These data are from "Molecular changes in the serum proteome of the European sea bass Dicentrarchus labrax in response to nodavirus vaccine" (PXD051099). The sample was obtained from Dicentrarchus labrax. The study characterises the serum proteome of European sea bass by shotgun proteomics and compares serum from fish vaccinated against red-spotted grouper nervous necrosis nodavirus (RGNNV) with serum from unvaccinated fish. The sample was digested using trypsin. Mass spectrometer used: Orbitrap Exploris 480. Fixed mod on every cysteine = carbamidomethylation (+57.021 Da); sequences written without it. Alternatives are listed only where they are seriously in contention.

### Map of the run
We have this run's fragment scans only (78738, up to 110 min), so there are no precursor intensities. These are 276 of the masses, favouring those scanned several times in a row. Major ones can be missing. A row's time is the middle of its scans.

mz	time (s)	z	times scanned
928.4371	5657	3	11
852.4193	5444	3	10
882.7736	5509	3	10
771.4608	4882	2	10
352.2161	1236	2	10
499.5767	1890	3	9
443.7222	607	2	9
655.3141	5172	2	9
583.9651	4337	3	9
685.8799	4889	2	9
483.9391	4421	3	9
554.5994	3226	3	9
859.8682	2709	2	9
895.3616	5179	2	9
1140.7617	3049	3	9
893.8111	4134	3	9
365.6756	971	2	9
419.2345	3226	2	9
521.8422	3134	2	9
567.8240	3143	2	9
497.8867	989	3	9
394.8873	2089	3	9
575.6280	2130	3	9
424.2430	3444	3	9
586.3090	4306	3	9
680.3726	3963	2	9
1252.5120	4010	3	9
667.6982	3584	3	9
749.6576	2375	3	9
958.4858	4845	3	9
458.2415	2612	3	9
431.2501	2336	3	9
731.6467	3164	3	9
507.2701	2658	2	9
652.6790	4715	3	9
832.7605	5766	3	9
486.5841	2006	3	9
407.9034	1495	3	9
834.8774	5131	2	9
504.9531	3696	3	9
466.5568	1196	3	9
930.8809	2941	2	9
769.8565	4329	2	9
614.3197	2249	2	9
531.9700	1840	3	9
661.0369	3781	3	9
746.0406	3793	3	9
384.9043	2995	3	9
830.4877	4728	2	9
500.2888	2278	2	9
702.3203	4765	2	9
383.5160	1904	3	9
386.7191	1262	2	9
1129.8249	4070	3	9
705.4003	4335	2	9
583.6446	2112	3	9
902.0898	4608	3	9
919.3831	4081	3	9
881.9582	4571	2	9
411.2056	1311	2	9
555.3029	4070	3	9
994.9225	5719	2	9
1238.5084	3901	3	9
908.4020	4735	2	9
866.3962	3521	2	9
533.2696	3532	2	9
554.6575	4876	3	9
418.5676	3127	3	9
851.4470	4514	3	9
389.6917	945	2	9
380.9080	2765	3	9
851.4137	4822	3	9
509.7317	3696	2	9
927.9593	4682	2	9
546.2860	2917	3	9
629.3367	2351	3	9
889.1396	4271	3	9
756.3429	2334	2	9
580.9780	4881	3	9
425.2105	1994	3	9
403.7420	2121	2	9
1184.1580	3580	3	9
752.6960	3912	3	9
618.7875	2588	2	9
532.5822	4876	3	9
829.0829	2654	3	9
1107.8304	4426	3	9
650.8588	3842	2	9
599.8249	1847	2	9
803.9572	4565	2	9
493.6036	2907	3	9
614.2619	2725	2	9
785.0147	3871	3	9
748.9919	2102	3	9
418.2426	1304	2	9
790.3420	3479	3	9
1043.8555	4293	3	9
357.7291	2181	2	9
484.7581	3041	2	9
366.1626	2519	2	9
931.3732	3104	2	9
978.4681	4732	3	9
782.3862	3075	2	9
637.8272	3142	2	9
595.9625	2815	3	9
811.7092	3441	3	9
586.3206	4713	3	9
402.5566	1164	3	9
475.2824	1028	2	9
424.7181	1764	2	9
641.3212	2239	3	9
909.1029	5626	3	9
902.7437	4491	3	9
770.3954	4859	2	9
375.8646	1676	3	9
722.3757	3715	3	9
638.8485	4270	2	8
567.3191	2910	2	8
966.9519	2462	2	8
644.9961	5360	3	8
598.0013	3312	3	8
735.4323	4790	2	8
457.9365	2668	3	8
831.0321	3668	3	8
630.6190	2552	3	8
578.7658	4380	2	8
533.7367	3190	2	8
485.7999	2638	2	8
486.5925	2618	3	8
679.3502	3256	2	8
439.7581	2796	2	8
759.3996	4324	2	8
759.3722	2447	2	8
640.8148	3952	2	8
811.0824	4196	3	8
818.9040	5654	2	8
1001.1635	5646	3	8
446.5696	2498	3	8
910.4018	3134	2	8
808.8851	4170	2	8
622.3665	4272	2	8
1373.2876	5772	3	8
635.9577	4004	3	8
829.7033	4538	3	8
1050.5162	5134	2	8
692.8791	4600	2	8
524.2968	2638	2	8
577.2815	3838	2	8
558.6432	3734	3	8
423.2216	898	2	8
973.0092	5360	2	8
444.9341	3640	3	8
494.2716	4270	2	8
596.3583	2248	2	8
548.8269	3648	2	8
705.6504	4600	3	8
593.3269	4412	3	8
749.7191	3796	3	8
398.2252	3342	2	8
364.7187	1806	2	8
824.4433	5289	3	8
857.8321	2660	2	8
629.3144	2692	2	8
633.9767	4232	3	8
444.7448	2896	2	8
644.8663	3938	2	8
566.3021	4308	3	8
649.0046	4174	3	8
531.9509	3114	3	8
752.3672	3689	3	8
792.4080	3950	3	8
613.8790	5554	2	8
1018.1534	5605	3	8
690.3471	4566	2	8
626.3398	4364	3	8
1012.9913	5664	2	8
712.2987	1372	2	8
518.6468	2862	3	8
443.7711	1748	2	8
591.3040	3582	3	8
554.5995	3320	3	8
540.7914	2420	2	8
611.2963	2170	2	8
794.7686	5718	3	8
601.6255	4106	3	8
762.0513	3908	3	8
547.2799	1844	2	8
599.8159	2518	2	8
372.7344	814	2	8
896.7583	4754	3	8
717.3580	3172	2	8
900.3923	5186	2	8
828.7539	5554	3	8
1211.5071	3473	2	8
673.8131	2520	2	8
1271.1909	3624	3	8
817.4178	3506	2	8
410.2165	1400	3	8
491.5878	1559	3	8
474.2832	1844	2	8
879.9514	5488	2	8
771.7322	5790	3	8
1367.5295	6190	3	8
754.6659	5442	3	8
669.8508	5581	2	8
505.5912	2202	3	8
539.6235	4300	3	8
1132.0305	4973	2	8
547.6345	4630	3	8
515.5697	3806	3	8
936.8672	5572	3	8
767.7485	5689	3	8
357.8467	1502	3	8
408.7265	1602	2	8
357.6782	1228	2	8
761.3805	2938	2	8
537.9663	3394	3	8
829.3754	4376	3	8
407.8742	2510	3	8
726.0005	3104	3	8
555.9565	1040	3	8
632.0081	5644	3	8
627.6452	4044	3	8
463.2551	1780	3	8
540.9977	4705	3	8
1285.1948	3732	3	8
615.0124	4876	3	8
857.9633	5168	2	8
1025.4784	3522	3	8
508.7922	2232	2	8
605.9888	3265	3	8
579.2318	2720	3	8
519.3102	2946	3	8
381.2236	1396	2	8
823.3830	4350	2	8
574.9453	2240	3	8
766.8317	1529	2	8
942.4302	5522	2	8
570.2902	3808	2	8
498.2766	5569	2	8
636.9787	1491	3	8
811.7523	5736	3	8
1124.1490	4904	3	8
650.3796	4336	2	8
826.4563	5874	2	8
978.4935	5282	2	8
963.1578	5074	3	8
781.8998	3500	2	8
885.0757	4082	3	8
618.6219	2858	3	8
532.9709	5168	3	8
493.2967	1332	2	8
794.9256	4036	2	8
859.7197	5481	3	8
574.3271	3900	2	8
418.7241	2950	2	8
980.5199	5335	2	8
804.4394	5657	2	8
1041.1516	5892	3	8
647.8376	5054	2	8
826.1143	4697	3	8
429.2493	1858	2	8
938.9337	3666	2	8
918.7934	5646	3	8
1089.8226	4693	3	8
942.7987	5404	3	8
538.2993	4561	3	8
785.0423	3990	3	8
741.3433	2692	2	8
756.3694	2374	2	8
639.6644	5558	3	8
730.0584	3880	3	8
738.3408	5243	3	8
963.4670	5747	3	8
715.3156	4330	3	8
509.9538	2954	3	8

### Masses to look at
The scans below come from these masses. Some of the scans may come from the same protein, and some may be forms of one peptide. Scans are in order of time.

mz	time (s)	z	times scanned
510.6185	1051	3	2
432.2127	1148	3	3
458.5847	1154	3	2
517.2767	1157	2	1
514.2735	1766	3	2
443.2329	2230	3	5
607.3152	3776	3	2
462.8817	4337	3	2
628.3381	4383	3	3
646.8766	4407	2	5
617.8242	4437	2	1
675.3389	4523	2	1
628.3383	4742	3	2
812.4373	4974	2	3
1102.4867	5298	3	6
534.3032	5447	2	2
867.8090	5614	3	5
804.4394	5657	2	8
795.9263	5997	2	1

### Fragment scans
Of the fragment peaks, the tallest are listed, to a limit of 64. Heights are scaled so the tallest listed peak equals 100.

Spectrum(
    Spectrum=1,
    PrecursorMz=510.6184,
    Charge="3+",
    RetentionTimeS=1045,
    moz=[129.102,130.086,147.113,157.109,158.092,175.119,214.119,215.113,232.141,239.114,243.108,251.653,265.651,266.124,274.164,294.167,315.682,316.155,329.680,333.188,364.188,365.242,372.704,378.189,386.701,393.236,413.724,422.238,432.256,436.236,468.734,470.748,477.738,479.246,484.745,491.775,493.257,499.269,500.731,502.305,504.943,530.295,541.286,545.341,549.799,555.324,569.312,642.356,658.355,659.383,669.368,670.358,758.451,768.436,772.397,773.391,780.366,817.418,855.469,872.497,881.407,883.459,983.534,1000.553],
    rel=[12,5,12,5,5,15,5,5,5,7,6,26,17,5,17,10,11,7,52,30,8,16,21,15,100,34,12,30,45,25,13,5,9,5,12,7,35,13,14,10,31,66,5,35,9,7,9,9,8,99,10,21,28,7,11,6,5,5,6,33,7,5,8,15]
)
Candidates:
- RHVHQNVNLVTGR [99%]
From: B30.2/SPRY domain-containing protein (si:ch211-14a17.10, A0A8P4GA14)
What each peak is:
157.109  y(1)-H2O
158.092  y(1)-NH3
175.119  y(1)
214.119  internal-NV
215.113  y(2)-NH3
232.141  y(2)
243.108  internal-QN
265.651  b(4)++
266.124  internal-HQ
294.167  b(2)
329.680  b(5)++
333.188  y(3)
365.242  a(3)
378.189  b(6)-NH3++
386.701  b(6)++
393.236  b(3)
432.256  y(4)
436.236  b(7)++
484.745  b(8)-NH3++
491.775  y(9)-H2O++
493.257  b(8)++
504.943  parent-NH3+++
530.295  b(4)
541.286  b(9)-NH3++
545.341  y(5)
549.799  b(9)++
569.312  y(10)++
642.356  y(6)-NH3
658.355  b(5)
659.383  y(6)
669.368  b(12)-H2O++
758.451  y(7)
772.397  b(6)
855.469  y(8)-NH3
872.497  y(8)
983.534  y(9)-NH3
1000.553  y(9)

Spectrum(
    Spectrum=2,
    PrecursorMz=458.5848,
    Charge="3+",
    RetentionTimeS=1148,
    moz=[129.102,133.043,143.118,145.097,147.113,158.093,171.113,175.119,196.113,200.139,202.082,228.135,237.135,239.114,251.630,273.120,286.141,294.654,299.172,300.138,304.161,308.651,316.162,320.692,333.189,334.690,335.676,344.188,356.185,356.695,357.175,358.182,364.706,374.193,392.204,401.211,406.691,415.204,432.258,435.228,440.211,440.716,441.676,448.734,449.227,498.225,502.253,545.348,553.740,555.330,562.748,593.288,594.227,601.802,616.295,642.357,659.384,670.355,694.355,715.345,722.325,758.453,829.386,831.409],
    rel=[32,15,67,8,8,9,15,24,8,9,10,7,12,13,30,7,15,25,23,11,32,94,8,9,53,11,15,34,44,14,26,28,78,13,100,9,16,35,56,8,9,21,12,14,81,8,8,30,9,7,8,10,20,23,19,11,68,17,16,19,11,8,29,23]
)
Relative to scan 1, the neutral mass is about 156.10 Da lighter. Recurring here: that scan's y(1), y(3), y(4), y(6) and y(7). Moved by the same mass, divided by the ion's charge: scan 1's b(3) to 237.135 (b(2) here), b(4) to 374.193 (b(3) here), b(5) to 502.253 (b(4) here), b(5)++ to 251.630 (b(4)++ here), b(6) to 616.295 (b(5) here).
Candidates:
- HVHQNVNLVTGR [99%]
From: B30.2/SPRY domain-containing protein (si:ch211-14a17.10, A0A8P4GA14)
What each peak is:
158.093  y(1)-NH3
175.119  y(1)
237.135  b(2)
251.630  b(4)++
300.138  b(5)-NH3++
308.651  b(5)++
316.162  y(3)-NH3
333.189  y(3)
356.185  b(3)-H2O
358.182  b(6)++
374.193  b(3)
406.691  b(7)-NH3++
415.204  b(7)++
432.258  y(4)
502.253  b(4)
616.295  b(5)
642.357  y(6)-NH3
659.384  y(6)
758.453  y(7)

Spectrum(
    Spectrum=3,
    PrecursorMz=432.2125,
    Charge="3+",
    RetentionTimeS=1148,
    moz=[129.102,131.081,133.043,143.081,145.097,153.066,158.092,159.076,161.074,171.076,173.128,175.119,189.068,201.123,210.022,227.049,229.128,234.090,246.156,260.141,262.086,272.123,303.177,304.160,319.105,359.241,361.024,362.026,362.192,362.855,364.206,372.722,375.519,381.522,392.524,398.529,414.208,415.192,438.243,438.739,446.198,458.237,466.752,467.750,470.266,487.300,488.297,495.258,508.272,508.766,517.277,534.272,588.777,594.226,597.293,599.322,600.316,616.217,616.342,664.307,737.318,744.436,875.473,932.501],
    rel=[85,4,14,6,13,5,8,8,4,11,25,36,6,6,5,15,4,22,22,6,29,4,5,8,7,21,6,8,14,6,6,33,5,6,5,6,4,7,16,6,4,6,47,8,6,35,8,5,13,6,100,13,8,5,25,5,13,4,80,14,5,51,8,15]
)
Candidates:
- TCTGMKEQLAR [99%]
From: B30.2/SPRY domain-containing protein (si:ch211-14a17.10, A0A8P4GA14)
What each peak is:
131.081  internal-TG-CO
133.043  Imm-C(cam)
158.092  y(1)-NH3
159.076  internal-TG
161.074  internal-GM-CO
175.119  y(1)
189.068  internal-GM
229.128  y(2)-NH3
234.090  a(2)
246.156  y(2)
260.141  internal-MK
262.086  b(2)
319.105  internal-CTG
359.241  y(3)
364.206  y(6)-NH3++
372.722  y(6)++
398.529  y(10)+++
438.243  y(7)++
458.237  y(8)-NH3++
466.752  y(8)++
487.300  y(4)
508.272  y(9)-H2O++
508.766  y(9)-NH3++
517.277  y(9)++
588.777  y(10)-NH3++
597.293  y(10)++
616.342  y(5)
744.436  y(6)
875.473  y(7)
932.501  y(8)

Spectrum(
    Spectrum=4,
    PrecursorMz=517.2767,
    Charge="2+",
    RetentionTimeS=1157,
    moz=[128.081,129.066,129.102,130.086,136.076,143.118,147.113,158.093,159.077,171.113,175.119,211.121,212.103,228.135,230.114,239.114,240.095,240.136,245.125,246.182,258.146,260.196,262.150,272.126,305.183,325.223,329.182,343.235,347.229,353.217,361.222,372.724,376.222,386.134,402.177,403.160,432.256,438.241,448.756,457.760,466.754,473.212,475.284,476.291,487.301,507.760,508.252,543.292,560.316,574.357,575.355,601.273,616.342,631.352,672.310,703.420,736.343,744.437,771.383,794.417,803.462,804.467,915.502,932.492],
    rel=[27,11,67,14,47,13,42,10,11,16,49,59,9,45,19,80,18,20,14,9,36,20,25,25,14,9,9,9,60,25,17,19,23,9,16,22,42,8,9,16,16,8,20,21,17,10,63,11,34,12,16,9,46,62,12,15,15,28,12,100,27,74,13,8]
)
Relative to scan 3, the neutral mass is about 261.08 Da lighter. Recurring here: scan 3's y(1), y(4), y(5), y(6), y(6)++, y(7)++, y(8) and y(8)++.
Candidates:
- TGMKEQLAR [90%]
From: B30.2/SPRY domain-containing protein (si:ch211-14a17.10, A0A8P4GA14)
What each peak is:
158.093  y(1)-NH3
159.077  b(2)
175.119  y(1)
372.724  y(6)++
438.241  y(7)++
466.754  y(8)++
487.301  y(4)
616.342  y(5)
744.437  y(6)
771.383  b(7)-NH3
932.492  y(8)

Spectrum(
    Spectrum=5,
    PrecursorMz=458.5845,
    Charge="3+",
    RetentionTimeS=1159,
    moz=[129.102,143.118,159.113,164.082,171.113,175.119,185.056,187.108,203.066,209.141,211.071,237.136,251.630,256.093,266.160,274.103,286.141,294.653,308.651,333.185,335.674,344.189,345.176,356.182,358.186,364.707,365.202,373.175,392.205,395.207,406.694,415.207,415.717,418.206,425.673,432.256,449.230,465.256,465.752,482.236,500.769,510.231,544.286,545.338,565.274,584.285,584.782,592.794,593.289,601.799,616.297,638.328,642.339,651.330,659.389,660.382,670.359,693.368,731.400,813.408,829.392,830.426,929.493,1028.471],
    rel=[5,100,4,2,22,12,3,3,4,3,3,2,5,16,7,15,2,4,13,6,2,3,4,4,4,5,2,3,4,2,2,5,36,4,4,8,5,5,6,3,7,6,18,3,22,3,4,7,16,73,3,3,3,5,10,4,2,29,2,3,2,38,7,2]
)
Same precursor as scan 2 and at about the same time. Recurring here: scan 2's b(5), b(5)++, b(6)++, b(7)++, y(1), y(3), y(4) and y(6).
Candidates:
- HVHQNVNLVTGR [90%]
From: B30.2/SPRY domain-containing protein (si:ch211-14a17.10, A0A8P4GA14)
What each peak is:
175.119  y(1)
209.141  a(2)
237.136  b(2)
251.630  b(4)++
308.651  b(5)++
333.185  y(3)
356.182  b(3)-H2O
358.186  b(6)++
406.694  b(7)-NH3++
415.207  b(7)++
432.256  y(4)
545.338  y(5)
616.297  b(5)
659.389  y(6)
829.392  b(7)

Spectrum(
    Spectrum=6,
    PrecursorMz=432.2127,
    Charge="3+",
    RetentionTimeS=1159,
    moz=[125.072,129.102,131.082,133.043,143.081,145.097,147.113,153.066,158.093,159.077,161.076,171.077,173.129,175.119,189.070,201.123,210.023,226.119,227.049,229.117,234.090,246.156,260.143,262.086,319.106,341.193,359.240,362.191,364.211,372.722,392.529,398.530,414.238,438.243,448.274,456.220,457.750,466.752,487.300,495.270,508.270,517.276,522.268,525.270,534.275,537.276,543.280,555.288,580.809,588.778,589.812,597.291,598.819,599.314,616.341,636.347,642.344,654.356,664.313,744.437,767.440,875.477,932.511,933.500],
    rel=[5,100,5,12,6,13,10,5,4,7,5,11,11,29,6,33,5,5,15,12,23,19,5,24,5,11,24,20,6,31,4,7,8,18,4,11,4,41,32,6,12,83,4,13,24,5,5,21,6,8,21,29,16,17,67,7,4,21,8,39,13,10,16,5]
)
The same precursor as scan 3 and at about the same time. The peaks in common include that scan's y(6), y(6)++, y(7), y(7)++, y(8)++, y(9)++, y(10)++ and y(10)+++.
Candidates:
- TCTGMKEQLAR [99%]
From: B30.2/SPRY domain-containing protein (si:ch211-14a17.10, A0A8P4GA14)
What each peak is:
131.082  internal-TG-CO
133.043  Imm-C(cam)
158.093  y(1)-NH3
159.077  internal-TG
161.076  internal-GM-CO
175.119  y(1)
189.070  internal-GM
234.090  a(2)
246.156  y(2)
260.143  internal-MK
262.086  b(2)
319.106  internal-CTG
359.240  y(3)
364.211  y(6)-NH3++
372.722  y(6)++
398.530  y(10)+++
438.243  y(7)++
457.750  y(8)-H2O++
466.752  y(8)++
487.300  y(4)
508.270  y(9)-H2O++
517.276  y(9)++
588.778  y(10)-NH3++
597.291  y(10)++
599.314  y(5)-NH3
616.341  y(5)
744.437  y(6)
875.477  y(7)
Probably co-isolated: VEGDKLVVDGHK, charge 3, m/z 432.57; its peaks: y(1) 147.113, b(2) 229.117, y(3) 341.193, y(4) 456.220, y(5) 555.288, b(6) 642.344, y(6) 654.356, y(7) 767.440

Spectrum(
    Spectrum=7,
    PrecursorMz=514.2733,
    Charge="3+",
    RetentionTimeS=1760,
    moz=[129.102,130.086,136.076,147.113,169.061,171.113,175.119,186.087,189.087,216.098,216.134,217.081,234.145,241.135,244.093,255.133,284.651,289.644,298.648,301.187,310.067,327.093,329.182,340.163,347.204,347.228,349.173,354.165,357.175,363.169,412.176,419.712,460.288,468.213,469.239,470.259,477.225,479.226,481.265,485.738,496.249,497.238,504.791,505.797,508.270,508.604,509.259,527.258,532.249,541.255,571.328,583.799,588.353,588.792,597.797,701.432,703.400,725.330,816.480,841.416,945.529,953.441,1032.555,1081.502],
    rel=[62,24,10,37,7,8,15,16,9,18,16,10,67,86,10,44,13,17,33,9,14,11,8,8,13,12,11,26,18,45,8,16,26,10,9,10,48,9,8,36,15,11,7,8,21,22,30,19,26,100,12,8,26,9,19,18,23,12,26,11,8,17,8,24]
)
Candidates:
- GRTGHSELDQIISK [99%]
From: B30.2/SPRY domain-containing protein (si:ch211-14a17.10, A0A8P4GA14)
What each peak is:
129.102  y(1)-H2O
130.086  y(1)-NH3
147.113  y(1)
189.087  internal-SE-CO
216.098  internal-DQ-CO
216.134  y(2)-H2O
217.081  internal-SE
234.145  y(2)
244.093  internal-DQ
255.133  b(5)++
289.644  b(6)-H2O++
298.648  b(6)++
347.228  y(3)
354.165  b(7)-H2O++
357.175  internal-LDQ
363.169  b(7)++
419.712  b(8)++
470.259  internal-LDQI
477.225  b(9)++
481.265  a(5)
508.270  parent-H2O+++
508.604  parent-NH3+++
509.259  b(5)
532.249  b(10)-H2O++
541.255  b(10)++
588.792  b(11)-H2O++
597.797  b(11)++
703.400  y(6)
725.330  b(7)
816.480  y(7)
945.529  y(8)
953.441  b(9)
1032.555  y(9)
1081.502  b(10)

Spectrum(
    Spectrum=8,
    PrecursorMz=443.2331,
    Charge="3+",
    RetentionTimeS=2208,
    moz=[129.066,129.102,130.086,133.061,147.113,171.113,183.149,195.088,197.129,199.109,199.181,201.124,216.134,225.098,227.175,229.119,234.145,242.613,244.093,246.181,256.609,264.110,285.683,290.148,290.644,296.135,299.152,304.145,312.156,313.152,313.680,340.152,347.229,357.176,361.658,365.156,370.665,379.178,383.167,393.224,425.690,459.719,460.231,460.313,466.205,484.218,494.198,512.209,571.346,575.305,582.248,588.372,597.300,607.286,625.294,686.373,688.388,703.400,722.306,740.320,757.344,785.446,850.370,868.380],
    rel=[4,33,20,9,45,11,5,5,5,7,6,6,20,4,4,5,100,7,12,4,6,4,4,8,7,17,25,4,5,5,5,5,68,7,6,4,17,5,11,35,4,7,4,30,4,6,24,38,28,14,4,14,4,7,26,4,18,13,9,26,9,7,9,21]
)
Compared with scan 7, the neutral mass is about 213.12 Da lighter. The peaks in common include scan 7's y(1), y(2), y(3) and y(6). Shifted by that mass, divided by the ion's charge: scan 7's b(5) to 296.135 (b(3) here), b(7) to 512.209 (b(5) here), b(7)++ to 256.609 (b(5)++ here), b(8)++ to 313.152 (b(6)++ here), b(9) to 740.320 (b(7) here).
Candidates:
- TGHSELDQIISK [99%]
From: B30.2/SPRY domain-containing protein (si:ch211-14a17.10, A0A8P4GA14)
What each peak is:
129.102  y(1)-H2O
130.086  y(1)-NH3
147.113  y(1)
195.088  internal-GH
199.181  internal-II-CO
201.124  internal-IS
216.134  y(2)-H2O
225.098  internal-HS
227.175  internal-II
229.119  internal-LD
234.145  y(2)
244.093  internal-DQ
256.609  b(5)++
285.683  y(5)-H2O++
296.135  b(3)
304.145  b(6)-H2O++
313.152  b(6)++
347.229  y(3)
357.176  internal-LDQ
361.658  b(7)-H2O++
365.156  b(4)-H2O
370.665  b(7)++
383.167  b(4)
425.690  b(8)-H2O++
460.313  y(4)
484.218  a(5)
494.198  b(5)-H2O
512.209  b(5)
571.346  y(5)-NH3
588.372  y(5)
597.300  a(6)
607.286  b(6)-H2O
625.294  b(6)
686.373  y(6)-NH3
703.400  y(6)
722.306  b(7)-H2O
740.320  b(7)
850.370  b(8)-H2O
868.380  b(8)

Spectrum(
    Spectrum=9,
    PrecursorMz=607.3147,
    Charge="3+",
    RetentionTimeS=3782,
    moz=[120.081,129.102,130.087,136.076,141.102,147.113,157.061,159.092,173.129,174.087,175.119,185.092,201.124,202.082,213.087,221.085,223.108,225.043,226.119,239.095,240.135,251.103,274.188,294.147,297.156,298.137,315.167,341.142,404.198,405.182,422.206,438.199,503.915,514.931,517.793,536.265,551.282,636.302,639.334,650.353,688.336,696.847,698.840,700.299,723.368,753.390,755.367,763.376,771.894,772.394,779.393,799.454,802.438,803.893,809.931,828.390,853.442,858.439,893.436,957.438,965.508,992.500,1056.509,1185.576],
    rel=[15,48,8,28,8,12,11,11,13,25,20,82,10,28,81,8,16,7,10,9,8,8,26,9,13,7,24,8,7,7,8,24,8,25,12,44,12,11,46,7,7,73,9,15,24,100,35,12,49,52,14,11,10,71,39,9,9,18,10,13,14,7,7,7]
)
Candidates:
- NSLLDNEAFGLRSEVR [99%]
From: B30.2/SPRY domain-containing protein (si:ch211-14a17.10, A0A8P4GA14)
What each peak is:
120.081  Imm-F
174.087  a(2)
175.119  y(1)
202.082  b(2)
274.188  y(2)
297.156  b(3)-H2O
298.137  b(3)-NH3
315.167  b(3)
517.793  y(9)++
639.334  y(11)++
688.336  y(12)-NH3++
696.847  y(12)++
753.390  y(13)++
809.931  y(14)++
853.442  y(15)++

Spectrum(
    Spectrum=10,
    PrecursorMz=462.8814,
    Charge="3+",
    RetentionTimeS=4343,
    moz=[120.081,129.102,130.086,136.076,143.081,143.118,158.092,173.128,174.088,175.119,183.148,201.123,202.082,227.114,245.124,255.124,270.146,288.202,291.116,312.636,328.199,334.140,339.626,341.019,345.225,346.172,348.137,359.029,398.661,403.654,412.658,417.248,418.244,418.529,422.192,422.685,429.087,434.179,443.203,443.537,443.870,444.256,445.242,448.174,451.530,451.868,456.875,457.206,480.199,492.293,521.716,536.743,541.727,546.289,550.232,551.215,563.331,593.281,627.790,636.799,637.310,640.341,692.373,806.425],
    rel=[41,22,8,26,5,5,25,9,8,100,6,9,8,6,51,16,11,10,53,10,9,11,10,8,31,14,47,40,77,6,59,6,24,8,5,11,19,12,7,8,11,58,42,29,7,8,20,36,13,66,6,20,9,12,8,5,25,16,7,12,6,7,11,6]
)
Relative to scan 9, the neutral mass is about 433.30 Da lighter. Recurring here: scan 9's b(2) and y(1). Moved by the same mass, divided by the ion's charge: that scan's y(12)++ to 480.199 (y(8)++ here), y(13)++ to 536.743 (y(9)++ here), y(14)++ to 593.281 (y(10)++ here), y(15)++ to 636.799 (y(11)++ here).
Candidates:
- NSLLDNEAFGLR with a calcium ion in place of two protons (+37.947 Da); the site is not settled [90%]
From: B30.2/SPRY domain-containing protein (si:ch211-14a17.10, A0A8P4GA14)
What each peak is:
120.081  Imm-F
158.092  y(1)-NH3
174.088  a(2)
175.119  y(1)
202.082  b(2)
288.202  y(2)
328.199  y(3)-NH3
345.225  y(3)
456.875  parent-H2O+++
457.206  parent-NH3+++
480.199  y(8)++
492.293  y(4)
536.743  y(9)++
563.331  y(5)
593.281  y(10)++
627.790  y(11)-H2O++
636.799  y(11)++
692.373  y(6)

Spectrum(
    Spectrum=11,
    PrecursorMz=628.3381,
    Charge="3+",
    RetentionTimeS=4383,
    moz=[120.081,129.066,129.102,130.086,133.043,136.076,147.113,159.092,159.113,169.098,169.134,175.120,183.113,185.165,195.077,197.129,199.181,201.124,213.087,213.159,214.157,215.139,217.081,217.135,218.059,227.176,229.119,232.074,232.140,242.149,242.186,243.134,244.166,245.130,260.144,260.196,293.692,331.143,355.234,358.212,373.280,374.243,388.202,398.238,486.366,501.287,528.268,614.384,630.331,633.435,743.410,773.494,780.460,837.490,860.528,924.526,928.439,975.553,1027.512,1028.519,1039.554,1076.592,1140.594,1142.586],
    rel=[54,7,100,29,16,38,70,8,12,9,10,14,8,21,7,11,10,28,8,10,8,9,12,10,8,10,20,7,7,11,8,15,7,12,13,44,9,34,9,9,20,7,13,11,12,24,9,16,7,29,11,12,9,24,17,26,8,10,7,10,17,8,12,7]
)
Candidates:
- MKQLLETDSGM(ox)FLILK [99%]
From: B30.2/SPRY domain-containing protein (si:ch211-14a17.10, A0A8P4GA14)
What each peak is:
120.081  Imm-F
129.102  y(1)-H2O
130.086  y(1)-NH3
147.113  y(1)
242.186  y(2)-H2O
260.144  b(2)
260.196  y(2)
355.234  internal-QLL
373.280  y(3)
374.243  internal-FLI
388.202  b(3)
486.366  y(4)
501.287  b(4)
633.435  y(5)
743.410  b(6)
773.494  y(7)-CH4SO
780.460  y(6)
837.490  y(7)
860.528  y(8)-CH4SO
924.526  y(8)
975.553  y(9)-CH4SO
1028.519  b(9)-H2O
1039.554  y(9)
1140.594  y(10)

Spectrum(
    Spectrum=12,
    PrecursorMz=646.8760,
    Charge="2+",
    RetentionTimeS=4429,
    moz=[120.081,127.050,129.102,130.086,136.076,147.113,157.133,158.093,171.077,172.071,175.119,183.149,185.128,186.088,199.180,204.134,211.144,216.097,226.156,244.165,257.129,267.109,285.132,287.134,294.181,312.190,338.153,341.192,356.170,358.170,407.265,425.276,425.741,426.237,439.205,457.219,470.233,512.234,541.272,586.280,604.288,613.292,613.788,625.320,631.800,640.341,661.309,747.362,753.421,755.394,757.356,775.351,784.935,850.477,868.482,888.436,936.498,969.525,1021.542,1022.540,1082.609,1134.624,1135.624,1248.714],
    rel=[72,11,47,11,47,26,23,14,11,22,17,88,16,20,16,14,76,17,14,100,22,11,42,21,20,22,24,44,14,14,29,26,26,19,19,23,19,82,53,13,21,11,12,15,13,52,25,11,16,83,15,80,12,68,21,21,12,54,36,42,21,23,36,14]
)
Candidates:
- LPITLPEGIDPK [99%]
From: B30.2/SPRY domain-containing protein (si:ch211-14a17.10, A0A8P4GA14)
What each peak is:
129.102  y(1)-H2O
130.086  y(1)-NH3
147.113  y(1)
183.149  a(2)
211.144  b(2)
226.156  y(2)-H2O
244.165  y(2)
294.181  internal-PIT-H2O
312.190  internal-PIT
407.265  b(4)-H2O
425.276  b(4)
425.741  y(8)-H2O++
512.234  internal-PEGID
755.394  y(7)
868.482  y(8)
969.525  y(9)
1082.609  y(10)

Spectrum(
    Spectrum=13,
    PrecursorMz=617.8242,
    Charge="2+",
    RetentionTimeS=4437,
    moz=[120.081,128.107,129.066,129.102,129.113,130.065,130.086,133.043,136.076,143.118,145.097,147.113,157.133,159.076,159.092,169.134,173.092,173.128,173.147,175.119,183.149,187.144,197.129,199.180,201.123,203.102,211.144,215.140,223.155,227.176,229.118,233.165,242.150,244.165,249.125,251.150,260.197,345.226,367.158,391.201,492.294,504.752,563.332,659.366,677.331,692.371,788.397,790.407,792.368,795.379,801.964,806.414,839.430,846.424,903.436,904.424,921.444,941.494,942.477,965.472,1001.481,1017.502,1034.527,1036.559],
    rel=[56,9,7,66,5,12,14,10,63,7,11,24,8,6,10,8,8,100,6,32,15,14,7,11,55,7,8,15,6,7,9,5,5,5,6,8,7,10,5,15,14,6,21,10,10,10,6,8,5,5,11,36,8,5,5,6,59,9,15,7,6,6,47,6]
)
Relative to scan 10, the neutral mass is about 151.99 Da lighter. Recurring here: scan 10's y(1), y(3), y(4), y(5) and y(6).
Candidates:
- SLLDNEAFGLR [99%]
From: B30.2/SPRY domain-containing protein (si:ch211-14a17.10, A0A8P4GA14)
What each peak is:
120.081  Imm-F
129.113  Imm-R
173.128  a(2)
175.119  y(1)
199.180  internal-LL-CO
201.123  b(2)
227.176  internal-LL
229.118  internal-LD
345.226  y(3)
492.294  y(4)
563.332  y(5)
692.371  y(6)
788.397  y(7)-H2O
806.414  y(7)
903.436  y(8)-H2O
904.424  y(8)-NH3
921.444  y(8)
1017.502  y(9)-NH3
1034.527  y(9)

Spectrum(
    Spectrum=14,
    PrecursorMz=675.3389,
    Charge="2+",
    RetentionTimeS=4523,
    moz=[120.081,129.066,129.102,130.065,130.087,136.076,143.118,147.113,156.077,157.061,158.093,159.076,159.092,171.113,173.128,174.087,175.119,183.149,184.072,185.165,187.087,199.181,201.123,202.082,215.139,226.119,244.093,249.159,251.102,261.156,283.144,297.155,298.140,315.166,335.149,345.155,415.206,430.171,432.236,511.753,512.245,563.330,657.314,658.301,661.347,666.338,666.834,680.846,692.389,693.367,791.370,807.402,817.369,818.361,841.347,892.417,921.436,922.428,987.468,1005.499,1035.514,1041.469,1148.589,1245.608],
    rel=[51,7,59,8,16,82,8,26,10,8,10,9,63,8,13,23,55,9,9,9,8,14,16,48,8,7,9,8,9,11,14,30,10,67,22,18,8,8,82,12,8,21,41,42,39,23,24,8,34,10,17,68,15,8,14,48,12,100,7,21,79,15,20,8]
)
Relative to scan 10, this peptide measures about 36.96 Da lighter. The peaks in common include that scan's b(2), y(1) and y(5).
Candidates:
- NSLLDN(deam)EAFGLR [90%]
From: B30.2/SPRY domain-containing protein (si:ch211-14a17.10, A0A8P4GA14)
What each peak is:
120.081  Imm-F
143.118  internal-GL-CO
158.093  y(1)-NH3
171.113  internal-GL
173.128  internal-SL-CO
174.087  a(2)
175.119  y(1)
184.072  b(2)-H2O
201.123  internal-SL
202.082  b(2)
297.155  b(3)-H2O
298.140  b(3)-NH3
315.166  b(3)
563.330  y(5)
658.301  b(6)
666.338  parent-H2O++
666.834  parent-H2O++ iso1
807.402  y(7)
922.428  y(8)
1035.514  y(9)
1148.589  y(10)

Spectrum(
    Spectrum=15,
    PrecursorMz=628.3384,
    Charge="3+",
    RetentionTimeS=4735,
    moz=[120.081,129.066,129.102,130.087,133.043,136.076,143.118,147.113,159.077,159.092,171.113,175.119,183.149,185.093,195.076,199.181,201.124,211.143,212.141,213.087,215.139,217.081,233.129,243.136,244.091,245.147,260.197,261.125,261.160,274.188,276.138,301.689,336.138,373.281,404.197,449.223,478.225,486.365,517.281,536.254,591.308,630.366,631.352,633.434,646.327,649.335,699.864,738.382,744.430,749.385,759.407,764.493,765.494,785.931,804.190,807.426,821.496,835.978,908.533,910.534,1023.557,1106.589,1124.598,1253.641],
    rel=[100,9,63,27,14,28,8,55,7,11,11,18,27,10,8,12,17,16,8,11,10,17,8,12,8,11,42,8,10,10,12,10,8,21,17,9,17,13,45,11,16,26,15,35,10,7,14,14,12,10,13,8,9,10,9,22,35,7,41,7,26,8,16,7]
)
Same precursor as scan 11, but 6 min later. A modification may sit on another residue here, which would move the fragments between the two sites. Recurring here: that scan's y(1), y(2), y(3), y(4) and y(5).
Candidates:
- M(ox)KQLLETDSGMFLILK [99%]
From: B30.2/SPRY domain-containing protein (si:ch211-14a17.10, A0A8P4GA14)
What each peak is:
120.081  Imm-F
129.102  y(1)-H2O
130.087  y(1)-NH3
147.113  y(1)
212.141  b(2)-CH4SO
215.139  internal-LE-CO
217.081  internal-TD
243.136  internal-LE
260.197  y(2)
261.160  internal-FL
276.138  b(2)
336.138  internal-GMF
373.281  y(3)
404.197  b(3)
449.223  internal-GMFL
486.365  y(4)
517.281  b(4)
630.366  b(5)
633.434  y(5)
759.407  b(6)
821.496  y(7)
908.533  y(8)
1023.557  y(9)
1106.589  y(10)-H2O
1124.598  y(10)
1253.641  y(11)

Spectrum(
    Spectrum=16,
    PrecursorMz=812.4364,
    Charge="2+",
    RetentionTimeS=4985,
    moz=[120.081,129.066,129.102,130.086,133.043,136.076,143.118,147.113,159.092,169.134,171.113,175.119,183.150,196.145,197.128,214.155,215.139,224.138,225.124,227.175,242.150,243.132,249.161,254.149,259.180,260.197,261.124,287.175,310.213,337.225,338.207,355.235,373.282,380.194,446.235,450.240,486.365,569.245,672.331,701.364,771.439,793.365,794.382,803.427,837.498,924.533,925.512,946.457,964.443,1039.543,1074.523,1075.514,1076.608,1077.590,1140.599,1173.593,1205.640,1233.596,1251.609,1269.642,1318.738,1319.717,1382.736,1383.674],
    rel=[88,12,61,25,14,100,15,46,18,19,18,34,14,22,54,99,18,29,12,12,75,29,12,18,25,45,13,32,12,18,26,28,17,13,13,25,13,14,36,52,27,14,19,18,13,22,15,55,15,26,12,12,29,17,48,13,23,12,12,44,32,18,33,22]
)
Relative to scan 11, this peptide measures about 259.13 Da lighter. Recurring here: scan 11's y(1), y(2), y(3), y(4), y(7), y(8), y(9) and y(10). Moved by the same mass: that scan's b(4) to 242.150 (b(2) here).
Candidates:
- QLLETDSGM(ox)FLILK [99%]
From: B30.2/SPRY domain-containing protein (si:ch211-14a17.10, A0A8P4GA14)
What each peak is:
120.081  Imm-F
129.102  y(1)-H2O
130.086  y(1)-NH3
147.113  y(1)
214.155  a(2)
215.139  internal-LE-CO
224.138  b(2)-H2O
225.124  b(2)-NH3
227.175  internal-LL
242.150  b(2)
243.132  internal-LE
260.197  y(2)
337.225  b(3)-H2O
338.207  b(3)-NH3
355.235  b(3)
373.282  y(3)
486.365  y(4)
803.427  parent-H2O++
837.498  y(7)
924.533  y(8)
1039.543  y(9)
1140.599  y(10)
1205.640  y(11)-CH4SO
1233.596  b(11)-H2O
1251.609  b(11)
1269.642  y(11)
1382.736  y(12)

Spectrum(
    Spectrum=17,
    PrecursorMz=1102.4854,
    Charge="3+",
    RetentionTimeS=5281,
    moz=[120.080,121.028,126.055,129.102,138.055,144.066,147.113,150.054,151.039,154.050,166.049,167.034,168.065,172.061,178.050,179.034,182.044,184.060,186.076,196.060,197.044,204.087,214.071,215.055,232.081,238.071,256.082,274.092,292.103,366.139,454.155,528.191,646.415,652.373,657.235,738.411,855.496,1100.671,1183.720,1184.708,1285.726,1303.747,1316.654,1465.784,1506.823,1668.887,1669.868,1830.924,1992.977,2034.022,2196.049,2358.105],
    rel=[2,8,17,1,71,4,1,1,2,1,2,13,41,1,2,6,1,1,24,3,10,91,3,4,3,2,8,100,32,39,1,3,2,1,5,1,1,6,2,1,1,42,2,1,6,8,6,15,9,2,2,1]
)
Candidates:
- NIN(HexNAc4Hex5NeuAc2)ITSIVVK [90%]
From: B30.2/SPRY domain-containing protein (si:ch211-14a17.10, A0A8P4GA14)
What each peak is:
129.102  y(1)-H2O
138.055  oxonium HexNAc fragment
144.066  oxonium HexNAc fragment
147.113  y(1)
168.065  oxonium HexNAc-2H2O
186.076  oxonium HexNAc-H2O
204.087  oxonium HexNAc
274.092  oxonium NeuAc-H2O
292.103  oxonium NeuAc
366.139  oxonium HexHexNAc
528.191  oxonium Hex2HexNAc
646.415  y(6)
652.373  Y1++
657.235  oxonium HexHexNAcNeuAc
738.411  b(7)-H2O
855.496  b(8)
1100.671  Y0
1303.747  Y1
1506.823  Y2
1668.887  Y3
1830.924  Y4
1992.977  Y5

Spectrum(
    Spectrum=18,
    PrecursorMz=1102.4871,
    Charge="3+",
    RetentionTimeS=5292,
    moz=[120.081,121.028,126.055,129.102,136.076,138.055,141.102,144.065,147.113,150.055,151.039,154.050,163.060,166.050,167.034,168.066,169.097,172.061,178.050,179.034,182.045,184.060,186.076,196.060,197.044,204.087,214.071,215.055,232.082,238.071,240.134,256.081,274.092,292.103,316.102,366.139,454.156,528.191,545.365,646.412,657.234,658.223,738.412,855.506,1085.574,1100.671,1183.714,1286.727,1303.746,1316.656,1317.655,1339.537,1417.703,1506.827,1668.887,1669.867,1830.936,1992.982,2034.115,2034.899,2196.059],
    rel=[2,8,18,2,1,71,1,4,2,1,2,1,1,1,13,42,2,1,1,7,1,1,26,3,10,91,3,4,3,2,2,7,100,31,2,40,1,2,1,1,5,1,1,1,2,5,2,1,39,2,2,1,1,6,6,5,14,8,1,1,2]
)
Candidates:
- NIN(HexNAc4Hex5NeuAc2)ITSIVVK [90%]
From: B30.2/SPRY domain-containing protein (si:ch211-14a17.10, A0A8P4GA14)
What each peak is:
129.102  y(1)-H2O
138.055  oxonium HexNAc fragment
144.065  oxonium HexNAc fragment
147.113  y(1)
168.066  oxonium HexNAc-2H2O
186.076  oxonium HexNAc-H2O
204.087  oxonium HexNAc
274.092  oxonium NeuAc-H2O
292.103  oxonium NeuAc
366.139  oxonium HexHexNAc
528.191  oxonium Hex2HexNAc
545.365  y(5)
646.412  y(6)
657.234  oxonium HexHexNAcNeuAc
738.412  b(7)-H2O
855.506  b(8)
1100.671  Y0
1303.746  Y1
1506.827  Y2
1668.887  Y3
1830.936  Y4
1992.982  Y5

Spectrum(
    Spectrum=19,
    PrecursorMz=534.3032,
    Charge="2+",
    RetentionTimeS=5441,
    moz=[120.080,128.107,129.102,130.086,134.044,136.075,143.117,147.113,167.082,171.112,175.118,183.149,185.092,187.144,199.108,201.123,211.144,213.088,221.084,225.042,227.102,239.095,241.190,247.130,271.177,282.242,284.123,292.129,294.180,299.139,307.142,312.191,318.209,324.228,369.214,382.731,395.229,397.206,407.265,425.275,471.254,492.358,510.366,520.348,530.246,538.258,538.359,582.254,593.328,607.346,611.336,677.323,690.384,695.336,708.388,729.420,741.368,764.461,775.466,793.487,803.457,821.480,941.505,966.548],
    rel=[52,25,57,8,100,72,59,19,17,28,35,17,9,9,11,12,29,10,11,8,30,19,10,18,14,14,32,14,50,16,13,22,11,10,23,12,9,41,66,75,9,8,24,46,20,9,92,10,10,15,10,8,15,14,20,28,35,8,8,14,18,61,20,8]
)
Relative to scan 12, this peptide measures about 225.15 Da lighter. Shared peaks include scan 12's b(2) and b(4). Moved by the same mass: scan 12's y(7) to 530.246 (y(5) here).
Candidates:
- LPITLPEGID [99%]
From: B30.2/SPRY domain-containing protein (si:ch211-14a17.10, A0A8P4GA14)
What each peak is:
134.044  y(1)
183.149  a(2)
211.144  b(2)
247.130  y(2)
284.123  internal-PEG
294.180  internal-PIT-H2O
312.191  internal-PIT
324.228  b(3)
397.206  internal-LPEG
407.265  b(4)-H2O
425.275  b(4)
510.366  a(5)
520.348  b(5)-H2O
530.246  y(5)
538.359  b(5)
764.461  b(7)
793.487  a(8)
803.457  b(8)-H2O
821.480  b(8)

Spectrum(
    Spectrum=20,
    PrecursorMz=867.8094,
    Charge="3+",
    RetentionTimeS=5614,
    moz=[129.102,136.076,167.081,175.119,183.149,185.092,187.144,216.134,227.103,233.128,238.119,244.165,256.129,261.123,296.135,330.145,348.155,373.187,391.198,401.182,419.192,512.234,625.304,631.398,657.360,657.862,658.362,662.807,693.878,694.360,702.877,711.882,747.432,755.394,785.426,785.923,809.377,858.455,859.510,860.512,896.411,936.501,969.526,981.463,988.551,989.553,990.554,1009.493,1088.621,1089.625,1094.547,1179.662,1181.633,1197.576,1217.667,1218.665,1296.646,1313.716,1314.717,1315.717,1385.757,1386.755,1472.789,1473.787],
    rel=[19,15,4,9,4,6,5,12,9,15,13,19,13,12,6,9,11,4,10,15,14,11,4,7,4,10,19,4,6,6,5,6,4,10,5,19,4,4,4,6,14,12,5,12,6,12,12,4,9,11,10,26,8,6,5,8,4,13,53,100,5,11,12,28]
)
Against scan 12, this peptide measures about 1308.67 Da heavier. Recurring here: that scan's y(2), y(7) and y(9).
Candidates:
- TGHSELDQIISKLPITLPEGIDPK [90%]
From: B30.2/SPRY domain-containing protein (si:ch211-14a17.10, A0A8P4GA14)
What each peak is:
129.102  y(1)-H2O
244.165  y(2)
296.135  b(3)
702.877  b(13)-H2O++
711.882  b(13)++
755.394  y(7)
969.526  y(9)
981.463  b(9)
1094.547  b(10)
1179.662  y(11)
Probably co-isolated: YPSAPEVELDMLVIR, charge 2, m/z 866.45; its peaks: y(1) 175.119, b(2) 261.123, b(3) 348.155, b(4) 419.192, y(5) 631.398, y(7) 859.510, y(8) 988.551, y(11) 1313.716

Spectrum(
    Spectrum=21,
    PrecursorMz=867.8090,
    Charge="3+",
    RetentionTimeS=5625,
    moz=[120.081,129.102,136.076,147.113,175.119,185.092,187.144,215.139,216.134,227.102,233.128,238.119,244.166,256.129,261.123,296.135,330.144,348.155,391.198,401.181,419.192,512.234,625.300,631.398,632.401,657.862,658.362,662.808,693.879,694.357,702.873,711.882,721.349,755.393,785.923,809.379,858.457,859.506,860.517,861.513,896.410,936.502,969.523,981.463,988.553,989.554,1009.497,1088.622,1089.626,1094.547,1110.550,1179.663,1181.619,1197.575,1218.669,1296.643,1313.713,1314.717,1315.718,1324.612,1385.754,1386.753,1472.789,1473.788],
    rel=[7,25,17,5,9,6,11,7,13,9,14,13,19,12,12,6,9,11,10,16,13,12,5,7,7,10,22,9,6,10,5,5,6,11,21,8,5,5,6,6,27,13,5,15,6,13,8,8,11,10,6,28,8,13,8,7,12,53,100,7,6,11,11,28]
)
The same precursor as scan 20 and at about the same time. Recurring here: scan 20's b(3), b(9), b(10), b(13)++, y(2), y(7), y(9) and y(11).
Candidates:
- TGHSELDQIISKLPITLPEGIDPK [90%]
From: B30.2/SPRY domain-containing protein (si:ch211-14a17.10, A0A8P4GA14)
What each peak is:
129.102  y(1)-H2O
147.113  y(1)
244.166  y(2)
296.135  b(3)
625.300  b(6)
702.873  b(13)-H2O++
711.882  b(13)++
755.393  y(7)
969.523  y(9)
981.463  b(9)
1094.547  b(10)
1179.663  y(11)
Probably co-isolated: YPSAPEVELDMLVIR, charge 2, m/z 866.45; its peaks: y(1) 175.119, b(2) 261.123, b(3) 348.155, b(4) 419.192, y(5) 631.398, y(7) 859.506, y(8) 988.553, y(11) 1313.713

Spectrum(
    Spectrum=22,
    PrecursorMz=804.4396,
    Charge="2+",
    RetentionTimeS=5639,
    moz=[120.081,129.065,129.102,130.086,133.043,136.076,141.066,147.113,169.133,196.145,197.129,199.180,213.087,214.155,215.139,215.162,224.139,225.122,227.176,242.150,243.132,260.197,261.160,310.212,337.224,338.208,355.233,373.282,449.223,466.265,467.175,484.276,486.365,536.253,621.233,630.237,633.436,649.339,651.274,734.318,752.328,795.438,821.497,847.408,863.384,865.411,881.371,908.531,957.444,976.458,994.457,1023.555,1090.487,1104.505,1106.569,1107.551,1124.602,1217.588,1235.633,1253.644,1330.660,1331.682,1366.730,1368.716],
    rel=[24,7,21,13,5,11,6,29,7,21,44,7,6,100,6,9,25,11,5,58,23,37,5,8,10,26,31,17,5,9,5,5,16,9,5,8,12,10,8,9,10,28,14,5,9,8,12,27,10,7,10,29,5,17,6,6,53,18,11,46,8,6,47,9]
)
Compared with scan 16, the neutral mass is about 15.99 Da lighter. Shared peaks include scan 16's b(2), b(3), y(1), y(2), y(3) and y(4). Moved by the same mass: that scan's y(7) to 821.497, y(8) to 908.531, y(9) to 1023.555, y(10) to 1124.602, y(11) to 1253.644.
Candidates:
- QLLETDSGMFLILK [99%]
From: B30.2/SPRY domain-containing protein (si:ch211-14a17.10, A0A8P4GA14)
What each peak is:
120.081  Imm-F
129.102  y(1)-H2O
130.086  y(1)-NH3
147.113  y(1)
199.180  internal-LL-CO
214.155  a(2)
215.139  internal-LE-CO
224.139  b(2)-H2O
225.122  b(2)-NH3
227.176  internal-LL
242.150  b(2)
243.132  internal-LE
260.197  y(2)
261.160  internal-FL
337.224  b(3)-H2O
338.208  b(3)-NH3
355.233  b(3)
373.282  y(3)
449.223  internal-GMFL
466.265  b(4)-H2O
484.276  b(4)
486.365  y(4)
633.436  y(5)
795.438  parent-H2O++
821.497  y(7)
908.531  y(8)
957.444  b(9)-H2O
1023.555  y(9)
1104.505  b(10)-H2O
1124.602  y(10)
1217.588  b(11)-H2O
1235.633  y(11)-H2O
1253.644  y(11)
1330.660  b(12)-H2O
1366.730  y(12)

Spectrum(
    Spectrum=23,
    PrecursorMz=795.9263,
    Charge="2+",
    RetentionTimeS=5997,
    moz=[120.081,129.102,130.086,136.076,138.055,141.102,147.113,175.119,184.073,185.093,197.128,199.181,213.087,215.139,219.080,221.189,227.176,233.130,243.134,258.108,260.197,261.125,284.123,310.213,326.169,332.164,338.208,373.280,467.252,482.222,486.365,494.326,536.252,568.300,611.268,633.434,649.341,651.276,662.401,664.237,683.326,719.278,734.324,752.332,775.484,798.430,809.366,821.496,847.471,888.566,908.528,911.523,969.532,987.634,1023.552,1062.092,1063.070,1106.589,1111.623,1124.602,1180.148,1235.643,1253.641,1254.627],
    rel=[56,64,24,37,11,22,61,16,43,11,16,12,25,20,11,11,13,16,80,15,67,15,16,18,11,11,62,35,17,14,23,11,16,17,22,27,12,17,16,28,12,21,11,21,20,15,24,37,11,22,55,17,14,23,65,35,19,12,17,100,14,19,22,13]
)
Relative to scan 22, this peptide measures about 17.03 Da lighter. Shared peaks include that scan's y(3), y(4), y(5), y(7), y(8), y(9), y(10) and y(11). Shifted by that mass: that scan's b(3) to 338.208, b(4) to 467.252.
Candidates:
- (pyro)-QLLETDSGMFLILK [99%]
From: B30.2/SPRY domain-containing protein (si:ch211-14a17.10, A0A8P4GA14)
What each peak is:
120.081  Imm-F
129.102  y(1)-H2O
130.086  y(1)-NH3
147.113  y(1)
197.128  a(2)
199.181  internal-LL-CO
215.139  internal-LE-CO
227.176  internal-LL
243.134  internal-LE
260.197  y(2)
310.213  a(3)
338.208  b(3)
373.280  y(3)
467.252  b(4)
486.365  y(4)
568.300  b(5)
633.434  y(5)
683.326  b(6)
809.366  b(8)-H2O
821.496  y(7)
908.528  y(8)
1023.552  y(9)
1106.589  y(10)-H2O
1124.602  y(10)
1235.643  y(11)-H2O
1253.641  y(11)

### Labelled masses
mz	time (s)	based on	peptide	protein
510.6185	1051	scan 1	RHVHQNVNLVTGR	si:ch211-14a17.10
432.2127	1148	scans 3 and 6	TCTGMKEQLAR	si:ch211-14a17.10
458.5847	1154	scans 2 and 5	HVHQNVNLVTGR	si:ch211-14a17.10
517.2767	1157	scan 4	TGMKEQLAR	si:ch211-14a17.10
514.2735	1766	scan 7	GRTGHSELDQIISK	si:ch211-14a17.10
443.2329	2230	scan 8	TGHSELDQIISK	si:ch211-14a17.10
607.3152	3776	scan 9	NSLLDNEAFGLRSEVR	si:ch211-14a17.10
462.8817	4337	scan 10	NSLLDNEAFGLR, carrying a calcium ion in place of two protons (+37.947 Da) at an undetermined site	si:ch211-14a17.10
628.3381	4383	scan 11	MKQLLETDSGM(ox)FLILK	si:ch211-14a17.10
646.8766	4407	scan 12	LPITLPEGIDPK	si:ch211-14a17.10
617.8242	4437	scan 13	SLLDNEAFGLR	si:ch211-14a17.10
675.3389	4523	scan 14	NSLLDN(deam)EAFGLR	si:ch211-14a17.10
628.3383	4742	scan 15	M(ox)KQLLETDSGMFLILK	si:ch211-14a17.10
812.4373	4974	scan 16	QLLETDSGM(ox)FLILK	si:ch211-14a17.10
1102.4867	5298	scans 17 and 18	NIN(HexNAc4Hex5NeuAc2)ITSIVVK	si:ch211-14a17.10
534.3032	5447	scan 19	LPITLPEGID	si:ch211-14a17.10
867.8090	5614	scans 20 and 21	TGHSELDQIISKLPITLPEGIDPK	si:ch211-14a17.10
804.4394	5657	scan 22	QLLETDSGMFLILK	si:ch211-14a17.10
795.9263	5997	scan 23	(pyro)-QLLETDSGMFLILK	si:ch211-14a17.10

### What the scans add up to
- Scans 1, 2, 3, 4, 5, 6, 7, 8, 9, 10, 11, 12, 13, 14, 15, 16, 17, 18, 19, 20, 21, 22 and 23: 15 peptides of B30.2/SPRY domain-containing protein (si:ch211-14a17.10, A0A8P4GA14). These scans cover residues 24-81, 93-108 and 136-151 of its 1580 residues.